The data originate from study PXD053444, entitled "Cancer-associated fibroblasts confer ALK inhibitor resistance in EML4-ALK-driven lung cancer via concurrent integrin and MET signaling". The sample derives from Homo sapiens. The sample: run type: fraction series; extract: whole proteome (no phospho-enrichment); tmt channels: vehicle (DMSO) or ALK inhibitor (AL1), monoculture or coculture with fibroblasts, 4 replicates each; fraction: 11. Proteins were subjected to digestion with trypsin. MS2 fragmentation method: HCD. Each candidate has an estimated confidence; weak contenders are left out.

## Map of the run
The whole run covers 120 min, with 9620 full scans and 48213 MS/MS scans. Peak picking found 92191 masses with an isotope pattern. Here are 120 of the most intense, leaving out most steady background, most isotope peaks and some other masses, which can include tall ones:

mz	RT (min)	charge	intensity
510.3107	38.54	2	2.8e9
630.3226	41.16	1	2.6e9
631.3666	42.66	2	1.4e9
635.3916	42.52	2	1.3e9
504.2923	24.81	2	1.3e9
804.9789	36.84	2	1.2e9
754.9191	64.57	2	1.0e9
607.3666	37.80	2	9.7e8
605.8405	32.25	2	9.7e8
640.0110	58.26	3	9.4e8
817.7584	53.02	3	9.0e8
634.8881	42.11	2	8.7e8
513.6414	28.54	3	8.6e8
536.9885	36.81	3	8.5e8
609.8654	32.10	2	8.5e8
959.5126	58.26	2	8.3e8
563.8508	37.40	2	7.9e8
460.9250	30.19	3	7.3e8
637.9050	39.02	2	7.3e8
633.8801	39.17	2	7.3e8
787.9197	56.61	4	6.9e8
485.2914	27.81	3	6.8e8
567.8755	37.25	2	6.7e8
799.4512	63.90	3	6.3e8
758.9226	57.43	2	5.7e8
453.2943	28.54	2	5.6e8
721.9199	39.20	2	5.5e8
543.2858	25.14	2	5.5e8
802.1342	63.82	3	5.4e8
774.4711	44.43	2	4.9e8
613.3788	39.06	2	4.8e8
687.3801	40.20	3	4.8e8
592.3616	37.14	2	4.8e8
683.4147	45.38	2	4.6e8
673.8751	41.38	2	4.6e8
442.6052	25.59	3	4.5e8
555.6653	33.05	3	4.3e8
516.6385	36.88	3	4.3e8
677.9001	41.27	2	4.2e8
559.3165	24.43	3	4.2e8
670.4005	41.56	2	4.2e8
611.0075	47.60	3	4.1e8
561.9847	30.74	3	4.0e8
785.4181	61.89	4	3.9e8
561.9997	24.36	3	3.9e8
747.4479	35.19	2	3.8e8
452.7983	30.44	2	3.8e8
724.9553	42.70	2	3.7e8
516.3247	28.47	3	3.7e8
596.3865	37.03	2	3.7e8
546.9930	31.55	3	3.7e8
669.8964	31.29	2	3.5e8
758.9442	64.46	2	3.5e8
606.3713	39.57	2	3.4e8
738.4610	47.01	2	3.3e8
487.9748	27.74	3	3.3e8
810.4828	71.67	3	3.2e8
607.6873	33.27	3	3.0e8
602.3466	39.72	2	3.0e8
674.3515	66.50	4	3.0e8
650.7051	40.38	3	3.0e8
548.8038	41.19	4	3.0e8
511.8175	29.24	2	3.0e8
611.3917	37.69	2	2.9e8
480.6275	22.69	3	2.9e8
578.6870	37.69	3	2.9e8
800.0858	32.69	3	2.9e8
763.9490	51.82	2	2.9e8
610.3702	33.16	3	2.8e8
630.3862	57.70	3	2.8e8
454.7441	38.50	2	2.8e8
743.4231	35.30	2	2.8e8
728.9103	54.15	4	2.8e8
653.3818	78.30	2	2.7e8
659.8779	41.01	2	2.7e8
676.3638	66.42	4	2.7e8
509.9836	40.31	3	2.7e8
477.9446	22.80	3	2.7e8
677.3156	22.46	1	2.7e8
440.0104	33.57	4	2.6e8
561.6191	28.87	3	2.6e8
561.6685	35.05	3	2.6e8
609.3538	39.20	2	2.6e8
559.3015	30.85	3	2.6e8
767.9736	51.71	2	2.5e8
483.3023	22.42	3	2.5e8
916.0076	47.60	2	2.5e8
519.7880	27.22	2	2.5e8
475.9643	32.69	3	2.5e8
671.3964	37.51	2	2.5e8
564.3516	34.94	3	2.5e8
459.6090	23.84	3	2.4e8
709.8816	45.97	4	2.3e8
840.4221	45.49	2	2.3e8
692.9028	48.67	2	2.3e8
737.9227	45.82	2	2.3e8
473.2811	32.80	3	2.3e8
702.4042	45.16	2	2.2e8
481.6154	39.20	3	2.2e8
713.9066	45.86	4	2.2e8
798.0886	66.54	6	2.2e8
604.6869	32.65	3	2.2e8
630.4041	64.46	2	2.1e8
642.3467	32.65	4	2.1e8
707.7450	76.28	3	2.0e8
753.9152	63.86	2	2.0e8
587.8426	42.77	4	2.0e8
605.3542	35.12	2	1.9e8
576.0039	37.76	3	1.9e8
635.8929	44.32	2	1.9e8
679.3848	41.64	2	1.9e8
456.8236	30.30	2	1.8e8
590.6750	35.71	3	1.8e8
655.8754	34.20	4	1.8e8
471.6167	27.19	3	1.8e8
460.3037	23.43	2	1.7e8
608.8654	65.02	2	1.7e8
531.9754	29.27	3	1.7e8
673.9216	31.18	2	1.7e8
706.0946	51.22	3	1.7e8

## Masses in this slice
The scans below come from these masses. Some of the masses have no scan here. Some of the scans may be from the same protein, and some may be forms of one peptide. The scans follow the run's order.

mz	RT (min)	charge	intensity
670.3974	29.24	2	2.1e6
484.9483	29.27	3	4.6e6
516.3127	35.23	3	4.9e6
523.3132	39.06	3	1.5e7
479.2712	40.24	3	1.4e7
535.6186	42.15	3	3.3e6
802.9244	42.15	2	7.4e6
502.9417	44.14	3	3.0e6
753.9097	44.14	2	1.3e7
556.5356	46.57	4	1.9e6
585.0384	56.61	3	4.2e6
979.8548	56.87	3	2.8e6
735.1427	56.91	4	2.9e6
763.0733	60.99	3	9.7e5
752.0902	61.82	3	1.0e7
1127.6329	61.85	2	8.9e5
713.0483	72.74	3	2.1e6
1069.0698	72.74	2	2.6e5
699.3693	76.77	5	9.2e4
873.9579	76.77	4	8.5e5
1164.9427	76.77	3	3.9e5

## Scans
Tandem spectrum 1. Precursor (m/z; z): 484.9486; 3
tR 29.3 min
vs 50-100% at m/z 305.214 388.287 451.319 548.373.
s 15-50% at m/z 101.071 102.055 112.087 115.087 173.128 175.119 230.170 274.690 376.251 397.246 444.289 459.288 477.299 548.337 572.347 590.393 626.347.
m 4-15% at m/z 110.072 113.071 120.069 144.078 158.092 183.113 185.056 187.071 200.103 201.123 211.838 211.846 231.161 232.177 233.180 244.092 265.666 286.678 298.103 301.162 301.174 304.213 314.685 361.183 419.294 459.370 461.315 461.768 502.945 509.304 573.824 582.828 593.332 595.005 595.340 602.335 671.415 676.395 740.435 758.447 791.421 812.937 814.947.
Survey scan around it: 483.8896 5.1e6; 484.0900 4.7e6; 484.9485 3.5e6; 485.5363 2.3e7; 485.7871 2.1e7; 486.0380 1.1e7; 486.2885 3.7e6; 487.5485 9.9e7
Interpreted peaks:
451.319 → y(1)
548.373 → y(2)
274.690 → y(2)++
376.251 → b(1)
477.299 → b(2)
548.337 → b(3)
676.395 → b(4)
791.421 → b(5)
459.288 → b(2)-H2O
101.071 → imm(Q)
305.214 → cleaved tag
Possible sequences:
- (tmtpro)-ATAQDNPK(tmtpro) (very high)

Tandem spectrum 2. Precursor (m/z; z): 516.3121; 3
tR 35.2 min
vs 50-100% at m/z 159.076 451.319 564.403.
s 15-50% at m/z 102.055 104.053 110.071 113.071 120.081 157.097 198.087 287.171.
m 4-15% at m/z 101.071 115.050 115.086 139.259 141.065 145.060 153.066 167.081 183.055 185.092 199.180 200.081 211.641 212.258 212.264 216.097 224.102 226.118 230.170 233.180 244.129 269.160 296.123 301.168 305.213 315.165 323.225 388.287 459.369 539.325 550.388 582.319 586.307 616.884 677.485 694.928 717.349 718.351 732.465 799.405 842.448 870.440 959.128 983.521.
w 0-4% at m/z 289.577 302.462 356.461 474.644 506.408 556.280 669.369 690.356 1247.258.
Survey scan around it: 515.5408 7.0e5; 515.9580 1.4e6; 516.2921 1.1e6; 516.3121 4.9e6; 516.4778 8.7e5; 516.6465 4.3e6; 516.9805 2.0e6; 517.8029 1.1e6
Interpreted peaks:
451.319 → y(1)
564.403 → y(2)
677.485 → y(3)
616.884 → y(8)++
694.928 → y(10)++
159.076 → b(2)
216.097 → b(3)
315.165 → b(4)
799.405 → b(8)
870.440 → b(9)
983.521 → b(10)
141.065 → b(2)-H2O
198.087 → b(3)-H2O
287.171 → a(4)
842.448 → a(9)
145.060 → SG internal
157.097 → GV internal
226.118 → SGV-H2O internal
244.129 → SGV internal
101.071 → imm(Q)
102.055 → imm(E)
305.213 → cleaved tag
Possible sequences:
- ASGVEARQALLK(tmtpro) (very high)

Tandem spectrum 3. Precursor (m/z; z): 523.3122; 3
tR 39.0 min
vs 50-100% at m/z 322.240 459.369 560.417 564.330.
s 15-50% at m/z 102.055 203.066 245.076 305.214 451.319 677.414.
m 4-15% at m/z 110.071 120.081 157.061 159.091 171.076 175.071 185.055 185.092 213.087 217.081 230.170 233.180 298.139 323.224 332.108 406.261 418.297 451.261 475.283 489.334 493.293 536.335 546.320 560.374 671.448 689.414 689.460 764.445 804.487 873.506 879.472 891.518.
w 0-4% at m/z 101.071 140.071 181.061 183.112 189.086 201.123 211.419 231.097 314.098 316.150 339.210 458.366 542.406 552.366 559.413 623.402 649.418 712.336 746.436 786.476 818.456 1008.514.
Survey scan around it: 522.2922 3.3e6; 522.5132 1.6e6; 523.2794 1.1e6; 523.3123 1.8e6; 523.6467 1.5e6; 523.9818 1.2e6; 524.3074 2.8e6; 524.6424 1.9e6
Interpreted peaks:
451.319 → y(1)
649.418 → y(3)
764.445 → y(4)
418.297 → b(1)
746.436 → y(4)-H2O
818.456 → y(5)-NH3
102.055 → imm(E)
305.214 → cleaved tag
Possible sequences:
- (tmtpro)-LVESADTPK(tmtpro) (low)
- (tmtpro)-SIALDSEPK(tmtpro) (very low)
The fragments do not clearly separate these candidates.

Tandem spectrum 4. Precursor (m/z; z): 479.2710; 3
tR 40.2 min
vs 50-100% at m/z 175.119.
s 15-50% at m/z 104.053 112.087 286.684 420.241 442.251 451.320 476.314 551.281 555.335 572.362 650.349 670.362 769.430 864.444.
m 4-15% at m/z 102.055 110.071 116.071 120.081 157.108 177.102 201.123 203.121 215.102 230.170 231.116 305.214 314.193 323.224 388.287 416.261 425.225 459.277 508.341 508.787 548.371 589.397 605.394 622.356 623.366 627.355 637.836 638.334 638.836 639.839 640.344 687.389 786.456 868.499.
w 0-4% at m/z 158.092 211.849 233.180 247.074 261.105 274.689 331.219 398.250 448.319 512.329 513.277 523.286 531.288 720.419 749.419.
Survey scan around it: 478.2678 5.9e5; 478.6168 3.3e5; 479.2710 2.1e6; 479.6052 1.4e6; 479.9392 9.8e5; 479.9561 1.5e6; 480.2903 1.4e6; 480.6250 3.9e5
Interpreted peaks:
175.119 → y(1)
331.219 → y(2)
459.277 → y(3)
572.362 → y(4)
286.684 → y(4)++
687.389 → y(5)
786.456 → y(6)
508.787 → y(8)++
420.241 → b(1)
551.281 → b(2)
650.349 → b(3)
749.419 → b(4)
864.444 → b(5)
157.108 → y(1)-H2O
158.092 → y(1)-NH3
314.193 → y(2)-NH3
442.251 → y(3)-NH3
555.335 → y(4)-NH3
670.362 → y(5)-NH3
769.430 → y(6)-NH3
868.499 → y(7)-NH3
523.286 → a(2)
622.356 → a(3)
203.121 → MV-CO internal
215.102 → VD internal
231.116 → MV internal
398.250 → IQR internal
513.277 → DIQR internal
104.053 → imm(M)
112.087 → imm(R-NH3)
305.214 → cleaved tag
Possible sequences:
- (tmtpro)-DMVVDIQRR (very high)

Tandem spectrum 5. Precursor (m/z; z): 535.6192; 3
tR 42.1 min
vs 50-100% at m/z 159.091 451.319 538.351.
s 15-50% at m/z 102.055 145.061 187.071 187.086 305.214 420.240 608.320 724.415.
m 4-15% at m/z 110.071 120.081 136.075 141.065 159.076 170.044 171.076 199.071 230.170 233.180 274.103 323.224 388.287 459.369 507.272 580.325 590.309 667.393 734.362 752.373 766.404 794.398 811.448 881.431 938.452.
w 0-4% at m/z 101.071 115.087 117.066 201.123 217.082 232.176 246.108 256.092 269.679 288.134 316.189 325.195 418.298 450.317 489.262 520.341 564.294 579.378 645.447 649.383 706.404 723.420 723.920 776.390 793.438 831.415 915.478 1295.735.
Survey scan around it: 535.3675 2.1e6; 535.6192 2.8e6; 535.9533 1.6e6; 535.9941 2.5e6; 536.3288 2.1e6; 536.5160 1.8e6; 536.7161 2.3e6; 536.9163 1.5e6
Interpreted peaks:
451.319 → y(1)
538.351 → y(2)
269.679 → y(2)++
667.393 → y(3)
724.415 → y(4)
811.448 → y(5)
420.240 → b(1)
507.272 → b(2)
608.320 → b(3)
794.398 → b(4)
881.431 → b(5)
938.452 → b(6)
520.341 → y(2)-H2O
649.383 → y(3)-H2O
325.195 → y(3)-H2O++
706.404 → y(4)-H2O
793.438 → y(5)-H2O
489.262 → b(2)-H2O
590.309 → b(3)-H2O
776.390 → b(4)-H2O
580.325 → a(3)
766.404 → a(4)
117.066 → SG-CO internal
145.061 → SG internal
159.076 → GE-CO internal
187.071 → GE internal
199.071 → ES-H2O internal
217.082 → ES internal
256.092 → SGE-H2O internal
274.103 → SGE internal
288.134 → TW internal
102.055 → imm(E)
159.091 → imm(W)
305.214 → cleaved tag
Possible sequences:
- (tmtpro)-N(deam)STWSGESK(tmtpro) (very high)

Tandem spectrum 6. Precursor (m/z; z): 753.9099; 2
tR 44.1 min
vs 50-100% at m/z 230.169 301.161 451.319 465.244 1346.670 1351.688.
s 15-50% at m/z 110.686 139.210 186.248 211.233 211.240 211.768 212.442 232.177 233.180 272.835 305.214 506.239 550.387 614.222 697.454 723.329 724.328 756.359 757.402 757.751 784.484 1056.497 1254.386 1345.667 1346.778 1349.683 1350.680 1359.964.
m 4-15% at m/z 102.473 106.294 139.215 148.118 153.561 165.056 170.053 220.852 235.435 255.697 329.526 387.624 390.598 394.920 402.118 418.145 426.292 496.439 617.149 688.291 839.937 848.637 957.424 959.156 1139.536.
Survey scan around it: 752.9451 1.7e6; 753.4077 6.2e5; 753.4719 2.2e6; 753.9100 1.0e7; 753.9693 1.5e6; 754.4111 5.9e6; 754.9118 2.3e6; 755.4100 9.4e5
Interpreted peaks:
451.319 → y(1)
550.387 → y(2)
697.454 → y(3)
784.484 → y(4)
465.244 → b(1)
723.329 → b(3)
957.424 → b(5)
1056.497 → b(6)
305.214 → cleaved tag
Possible sequences:
- (tmtpro)-C(cam)EESFVK(tmtpro) (very high)

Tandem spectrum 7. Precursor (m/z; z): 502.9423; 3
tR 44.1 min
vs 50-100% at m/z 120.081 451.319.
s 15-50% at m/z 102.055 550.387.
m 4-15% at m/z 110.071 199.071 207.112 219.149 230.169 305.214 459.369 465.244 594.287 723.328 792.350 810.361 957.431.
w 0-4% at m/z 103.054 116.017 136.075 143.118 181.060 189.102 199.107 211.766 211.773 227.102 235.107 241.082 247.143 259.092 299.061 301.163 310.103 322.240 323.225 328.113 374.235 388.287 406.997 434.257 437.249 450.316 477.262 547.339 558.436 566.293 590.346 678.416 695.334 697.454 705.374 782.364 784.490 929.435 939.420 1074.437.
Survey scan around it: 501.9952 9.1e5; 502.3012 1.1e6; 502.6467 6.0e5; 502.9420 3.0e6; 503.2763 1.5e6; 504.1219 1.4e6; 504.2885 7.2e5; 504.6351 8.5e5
The same neutral mass as scan 6, at another charge and at about the same time. Recurring here: that scan's b(1), b(3), b(5), y(1), y(2), y(3) and y(4).
Interpreted peaks:
451.319 → y(1)
550.387 → y(2)
697.454 → y(3)
784.490 → y(4)
465.244 → b(1)
594.287 → b(2)
723.328 → b(3)
810.361 → b(4)
957.431 → b(5)
792.350 → b(4)-H2O
939.420 → b(5)-H2O
437.249 → a(1)
566.293 → a(2)
695.334 → a(3)
782.364 → a(4)
929.435 → a(5)
207.112 → SF-CO internal
219.149 → FV-CO internal
235.107 → SF internal
241.082 → EE-H2O internal
247.143 → FV internal
259.092 → EE internal
102.055 → imm(E)
120.081 → imm(F)
305.214 → cleaved tag
Possible sequences:
- (tmtpro)-C(cam)EESFVK(tmtpro) (very high)

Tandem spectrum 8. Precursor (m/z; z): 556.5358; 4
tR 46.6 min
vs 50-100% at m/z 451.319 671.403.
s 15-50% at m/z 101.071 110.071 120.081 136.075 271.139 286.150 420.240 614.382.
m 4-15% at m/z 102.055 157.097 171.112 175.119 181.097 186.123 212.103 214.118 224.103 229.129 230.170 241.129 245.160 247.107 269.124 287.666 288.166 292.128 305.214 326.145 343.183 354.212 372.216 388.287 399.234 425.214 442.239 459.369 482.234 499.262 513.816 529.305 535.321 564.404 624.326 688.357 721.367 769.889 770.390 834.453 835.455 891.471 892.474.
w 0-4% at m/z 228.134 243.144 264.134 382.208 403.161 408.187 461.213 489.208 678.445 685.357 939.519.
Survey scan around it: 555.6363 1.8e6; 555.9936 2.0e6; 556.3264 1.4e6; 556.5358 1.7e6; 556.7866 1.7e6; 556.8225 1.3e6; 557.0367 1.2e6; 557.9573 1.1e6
Interpreted peaks:
175.119 → y(1)
372.216 → y(6)++
624.326 → y(10)++
688.357 → y(11)++
769.889 → y(12)++
420.240 → b(1)
685.357 → b(3)
343.183 → b(3)++
286.150 → y(2)-NH3
529.305 → a(2)
442.239 → DAVR internal
101.071 → imm(Q)
102.055 → imm(E)
110.071 → imm(H)
120.081 → imm(F)
136.075 → imm(Y)
305.214 → cleaved tag
770.390 → y(12)++ 13C
Possible sequences:
- (tmtpro)-DHQYQFLEDAVRNQR (high)

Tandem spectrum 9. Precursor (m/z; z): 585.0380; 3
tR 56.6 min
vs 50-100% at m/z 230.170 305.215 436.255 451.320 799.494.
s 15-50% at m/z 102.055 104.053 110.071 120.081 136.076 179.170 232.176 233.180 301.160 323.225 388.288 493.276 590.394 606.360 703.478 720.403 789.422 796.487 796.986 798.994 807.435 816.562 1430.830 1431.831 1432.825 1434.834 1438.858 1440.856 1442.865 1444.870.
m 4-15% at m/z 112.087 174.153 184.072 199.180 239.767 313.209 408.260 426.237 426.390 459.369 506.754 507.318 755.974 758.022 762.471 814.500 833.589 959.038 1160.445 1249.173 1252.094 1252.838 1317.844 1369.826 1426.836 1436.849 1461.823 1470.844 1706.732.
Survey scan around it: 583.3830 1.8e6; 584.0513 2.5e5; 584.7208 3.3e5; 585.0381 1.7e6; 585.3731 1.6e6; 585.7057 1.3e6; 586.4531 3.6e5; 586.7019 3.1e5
Interpreted peaks:
451.320 → y(1)
833.589 → y(4)
1317.844 → y(9)
436.255 → b(1)
493.276 → b(2)
606.360 → b(3)
720.403 → b(4)
807.435 → b(5)
590.394 → y(2)-NH3
703.478 → y(3)-NH3
816.562 → y(4)-NH3
789.422 → b(5)-H2O
408.260 → a(1)
104.053 → imm(M)
112.087 → imm(R-NH3)
305.215 → cleaved tag
Possible sequences:
- (tmtpro)-MGINSILLRK(tmtpro) (very high)

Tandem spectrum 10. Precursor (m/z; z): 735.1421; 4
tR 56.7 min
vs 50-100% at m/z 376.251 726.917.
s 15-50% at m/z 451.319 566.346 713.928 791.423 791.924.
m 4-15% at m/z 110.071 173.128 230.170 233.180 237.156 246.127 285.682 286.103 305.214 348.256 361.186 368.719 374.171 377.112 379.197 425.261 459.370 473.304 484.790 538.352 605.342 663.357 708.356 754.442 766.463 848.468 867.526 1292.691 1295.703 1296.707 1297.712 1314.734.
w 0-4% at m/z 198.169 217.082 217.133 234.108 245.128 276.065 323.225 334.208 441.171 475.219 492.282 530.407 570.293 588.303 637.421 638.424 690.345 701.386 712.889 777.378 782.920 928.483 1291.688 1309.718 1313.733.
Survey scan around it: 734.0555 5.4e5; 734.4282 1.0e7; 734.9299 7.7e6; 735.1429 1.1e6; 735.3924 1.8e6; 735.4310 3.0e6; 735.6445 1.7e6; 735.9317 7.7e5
Interpreted peaks:
451.319 → y(1)
566.346 → y(2)
766.463 → y(4)
605.342 → y(8)++
791.423 → y(12)++
376.251 → b(1)
473.304 → b(2)
754.442 → b(5)
867.526 → b(6)
348.256 → a(1)
217.082 → TD internal
276.065 → DC(cam) internal
377.112 → TDC(cam) internal
379.197 → PPPS internal
492.282 → PPPSL internal
305.214 → cleaved tag
791.924 → y(12)++ 13C
Possible sequences:
- (tmtpro)-APPPSLTDC(cam)IGTVDSRAESIDK(tmtpro) (high)

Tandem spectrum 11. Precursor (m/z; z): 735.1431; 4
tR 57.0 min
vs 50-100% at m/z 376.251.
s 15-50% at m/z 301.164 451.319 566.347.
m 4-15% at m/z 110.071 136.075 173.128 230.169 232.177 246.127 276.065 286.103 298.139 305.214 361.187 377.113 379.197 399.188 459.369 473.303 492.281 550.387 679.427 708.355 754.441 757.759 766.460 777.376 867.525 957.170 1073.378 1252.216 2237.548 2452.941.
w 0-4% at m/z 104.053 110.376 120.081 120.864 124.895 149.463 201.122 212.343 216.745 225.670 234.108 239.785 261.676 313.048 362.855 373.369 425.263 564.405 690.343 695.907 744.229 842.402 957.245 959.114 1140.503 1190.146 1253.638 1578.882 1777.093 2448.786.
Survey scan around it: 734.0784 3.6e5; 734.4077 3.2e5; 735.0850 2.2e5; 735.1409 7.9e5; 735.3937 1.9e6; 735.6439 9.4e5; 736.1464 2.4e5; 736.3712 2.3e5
Same precursor as scan 10 and at about the same time. Shared peaks include scan 10's b(1), b(2), b(5), b(6), y(1), y(2) and y(4).
Interpreted peaks:
451.319 → y(1)
566.347 → y(2)
679.427 → y(3)
766.460 → y(4)
376.251 → b(1)
473.303 → b(2)
754.441 → b(5)
867.525 → b(6)
173.128 → SL-CO internal
201.122 → SL internal
276.065 → DC(cam) internal
377.113 → TDC(cam) internal
379.197 → PPPS internal
492.281 → PPPSL internal
305.214 → cleaved tag
Possible sequences:
- (tmtpro)-APPPSLTDC(cam)IGTVDSRAESIDK(tmtpro) (high)

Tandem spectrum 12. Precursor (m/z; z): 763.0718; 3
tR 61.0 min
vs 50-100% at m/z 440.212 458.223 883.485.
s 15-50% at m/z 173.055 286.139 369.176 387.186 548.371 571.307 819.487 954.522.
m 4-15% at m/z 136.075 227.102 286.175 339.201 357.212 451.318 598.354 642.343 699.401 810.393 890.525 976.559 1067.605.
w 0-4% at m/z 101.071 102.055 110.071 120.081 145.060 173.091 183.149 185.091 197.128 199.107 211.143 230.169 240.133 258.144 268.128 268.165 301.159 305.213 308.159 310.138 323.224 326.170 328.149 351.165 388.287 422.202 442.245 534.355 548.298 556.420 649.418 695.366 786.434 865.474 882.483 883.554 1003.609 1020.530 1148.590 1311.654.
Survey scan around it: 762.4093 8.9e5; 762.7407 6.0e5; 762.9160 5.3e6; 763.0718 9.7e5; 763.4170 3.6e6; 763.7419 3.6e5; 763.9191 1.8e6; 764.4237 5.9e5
Interpreted peaks:
451.318 → y(1)
548.371 → y(2)
649.418 → y(3)
976.559 → y(6)
548.298 → b(2)
695.366 → b(3)
810.393 → b(4)
1020.530 → b(6)
1148.590 → b(7)
1311.654 → b(8)
101.071 → imm(Q)
102.055 → imm(E)
120.081 → imm(F)
136.075 → imm(Y)
305.213 → cleaved tag
Possible sequences:
- (tmtpro)-ENFDPLQYPETTPK(tmtpro) (high)

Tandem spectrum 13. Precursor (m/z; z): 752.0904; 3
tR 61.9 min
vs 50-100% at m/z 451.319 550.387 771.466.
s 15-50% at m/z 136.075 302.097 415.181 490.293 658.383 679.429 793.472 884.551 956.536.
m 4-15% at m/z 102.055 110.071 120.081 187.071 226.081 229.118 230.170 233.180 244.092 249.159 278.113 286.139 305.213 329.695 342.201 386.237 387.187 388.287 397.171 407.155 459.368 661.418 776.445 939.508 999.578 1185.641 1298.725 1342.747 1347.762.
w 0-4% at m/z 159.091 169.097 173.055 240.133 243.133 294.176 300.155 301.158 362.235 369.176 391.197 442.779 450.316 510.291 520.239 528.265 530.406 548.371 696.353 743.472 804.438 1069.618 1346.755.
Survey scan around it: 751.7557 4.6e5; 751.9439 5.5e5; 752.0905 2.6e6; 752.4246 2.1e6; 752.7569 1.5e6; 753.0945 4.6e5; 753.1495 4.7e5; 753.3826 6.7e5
Interpreted peaks:
451.319 → y(1)
550.387 → y(2)
679.429 → y(3)
793.472 → y(4)
956.536 → y(5)
1069.618 → y(6)
362.235 → b(1)
490.293 → b(2)
658.383 → b(4)
771.466 → b(5)
884.551 → b(6)
999.578 → b(7)
1185.641 → b(9)
1298.725 → b(10)
661.418 → y(3)-H2O
776.445 → y(4)-NH3
939.508 → y(5)-NH3
743.472 → a(5)
169.097 → PA internal
173.055 → DG internal
187.071 → GE internal
226.081 → NE-H2O internal
229.118 → ID internal
243.133 → EL internal
244.092 → NE internal
278.113 → YN internal
286.139 → IDG internal
300.155 → GEL internal
302.097 → DGE internal
342.201 → IID internal
391.197 → LYN internal
407.155 → YNE internal
415.181 → IDGE internal
510.291 → PAIID internal
520.239 → ELYN internal
102.055 → imm(E)
136.075 → imm(Y)
305.213 → cleaved tag
Possible sequences:
- (tmtpro)-GQPAIIDGELYNEVK(tmtpro) (very high)

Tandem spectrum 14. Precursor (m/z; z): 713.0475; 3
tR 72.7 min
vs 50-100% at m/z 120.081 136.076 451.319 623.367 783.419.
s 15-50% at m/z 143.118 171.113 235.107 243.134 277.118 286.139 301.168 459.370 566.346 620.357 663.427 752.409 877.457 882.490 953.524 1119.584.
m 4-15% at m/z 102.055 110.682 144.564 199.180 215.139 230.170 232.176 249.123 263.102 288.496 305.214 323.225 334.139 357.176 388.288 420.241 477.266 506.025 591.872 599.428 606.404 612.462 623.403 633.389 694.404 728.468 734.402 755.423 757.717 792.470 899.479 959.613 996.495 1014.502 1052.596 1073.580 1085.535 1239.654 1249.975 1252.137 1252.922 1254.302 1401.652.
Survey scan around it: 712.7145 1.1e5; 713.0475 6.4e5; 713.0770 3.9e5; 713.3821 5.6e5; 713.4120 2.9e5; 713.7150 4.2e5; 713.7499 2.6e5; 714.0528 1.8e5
Interpreted peaks:
451.319 → y(1)
566.346 → y(2)
623.367 → y(3)
752.409 → y(4)
899.479 → y(5)
1014.502 → y(6)
1085.535 → y(7)
420.241 → b(1)
620.357 → b(3)
783.419 → b(4)
882.490 → b(5)
953.524 → b(6)
1052.596 → b(7)
734.402 → y(4)-H2O
996.495 → y(6)-H2O
755.423 → a(4)
143.118 → VA-CO internal
171.113 → VA internal
235.107 → DF-CO internal
249.123 → FE-CO internal
263.102 → DF internal
277.118 → FE internal
286.139 → VAD internal
334.139 → ADF internal
357.176 → AVAD internal
102.055 → imm(E)
120.081 → imm(F)
136.076 → imm(Y)
305.214 → cleaved tag
Possible sequences:
- (tmtpro)-DSLYVAVADFEGDK(tmtpro) (very high)

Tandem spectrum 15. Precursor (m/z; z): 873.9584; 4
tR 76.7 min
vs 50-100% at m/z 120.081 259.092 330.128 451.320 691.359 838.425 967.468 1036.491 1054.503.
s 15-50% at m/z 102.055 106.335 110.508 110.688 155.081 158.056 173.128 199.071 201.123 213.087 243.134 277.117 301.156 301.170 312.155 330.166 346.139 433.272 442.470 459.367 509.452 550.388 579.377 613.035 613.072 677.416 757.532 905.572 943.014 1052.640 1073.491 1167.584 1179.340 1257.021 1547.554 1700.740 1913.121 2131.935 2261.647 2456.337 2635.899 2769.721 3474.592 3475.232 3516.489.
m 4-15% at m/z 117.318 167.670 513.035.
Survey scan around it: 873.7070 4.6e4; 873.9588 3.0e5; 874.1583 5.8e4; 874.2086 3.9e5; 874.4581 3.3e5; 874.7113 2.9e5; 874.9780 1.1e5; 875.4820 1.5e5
Interpreted peaks:
451.320 → y(1)
579.377 → y(2)
433.272 → b(1)
691.359 → b(3)
838.425 → b(4)
967.468 → b(5)
1054.503 → b(6)
1167.584 → b(7)
1036.491 → b(6)-H2O
312.155 → ESI-H2O internal
330.128 → EEA internal
330.166 → ESI internal
102.055 → imm(E)
120.081 → imm(F)
Possible sequences:
- (tmtpro)-QEEFESIEEALPDTDVLYMTRIQK(tmtpro) (high)

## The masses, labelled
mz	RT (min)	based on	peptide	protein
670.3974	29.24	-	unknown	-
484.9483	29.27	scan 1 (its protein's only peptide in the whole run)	(tmtpro)-ATAQDNPK(tmtpro)	AIFM1 (rests on one peptide)
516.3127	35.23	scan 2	ASGVEARQALLK(tmtpro)	ERP29
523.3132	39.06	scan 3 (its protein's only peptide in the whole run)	(tmtpro)-LVESADTPK(tmtpro) (uncertain)	ELFN1, if the peptide is right (rests on one peptide)
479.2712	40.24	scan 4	(tmtpro)-DMVVDIQRR	NUDC
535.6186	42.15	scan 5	(tmtpro)-N(deam)STWSGESK(tmtpro)	NCL
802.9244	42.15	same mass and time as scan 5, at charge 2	(tmtpro)-N(deam)STWSGESK(tmtpro)	NCL
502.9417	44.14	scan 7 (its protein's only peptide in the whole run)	(tmtpro)-C(cam)EESFVK(tmtpro)	DENND1B (or a close relative) (rests on one peptide)
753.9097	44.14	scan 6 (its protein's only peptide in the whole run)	(tmtpro)-C(cam)EESFVK(tmtpro)	DENND1B (or a close relative) (rests on one peptide)
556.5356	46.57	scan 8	(tmtpro)-DHQYQFLEDAVRNQR	TRIM28
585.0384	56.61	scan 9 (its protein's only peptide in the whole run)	(tmtpro)-MGINSILLRK(tmtpro)	TMEM35A (rests on one peptide)
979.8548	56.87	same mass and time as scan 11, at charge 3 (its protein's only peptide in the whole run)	(tmtpro)-APPPSLTDC(cam)IGTVDSRAESIDK(tmtpro)	CHMP5 (rests on one peptide)
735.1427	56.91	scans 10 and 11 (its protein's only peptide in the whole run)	(tmtpro)-APPPSLTDC(cam)IGTVDSRAESIDK(tmtpro)	CHMP5 (rests on one peptide)
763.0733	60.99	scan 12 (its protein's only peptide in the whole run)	(tmtpro)-ENFDPLQYPETTPK(tmtpro)	IRAG1 (rests on one peptide)
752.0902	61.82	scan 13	(tmtpro)-GQPAIIDGELYNEVK(tmtpro)	NUDC
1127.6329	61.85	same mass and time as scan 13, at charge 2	(tmtpro)-GQPAIIDGELYNEVK(tmtpro)	NUDC
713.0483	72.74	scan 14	(tmtpro)-DSLYVAVADFEGDK(tmtpro)	SH3PXD2B
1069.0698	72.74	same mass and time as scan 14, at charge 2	(tmtpro)-DSLYVAVADFEGDK(tmtpro)	SH3PXD2B
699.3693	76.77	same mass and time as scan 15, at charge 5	(tmtpro)-QEEFESIEEALPDTDVLYMTRIQK(tmtpro)	CAD
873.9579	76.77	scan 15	(tmtpro)-QEEFESIEEALPDTDVLYMTRIQK(tmtpro)	CAD
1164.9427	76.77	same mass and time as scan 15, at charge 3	(tmtpro)-QEEFESIEEALPDTDVLYMTRIQK(tmtpro)	CAD

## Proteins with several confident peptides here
- Scans 4 and 13: 2 peptides of Nuclear migration protein nudC (NUDC, Q9Y266). These scans cover residues 197-205 and 213-227 of its 331 residues.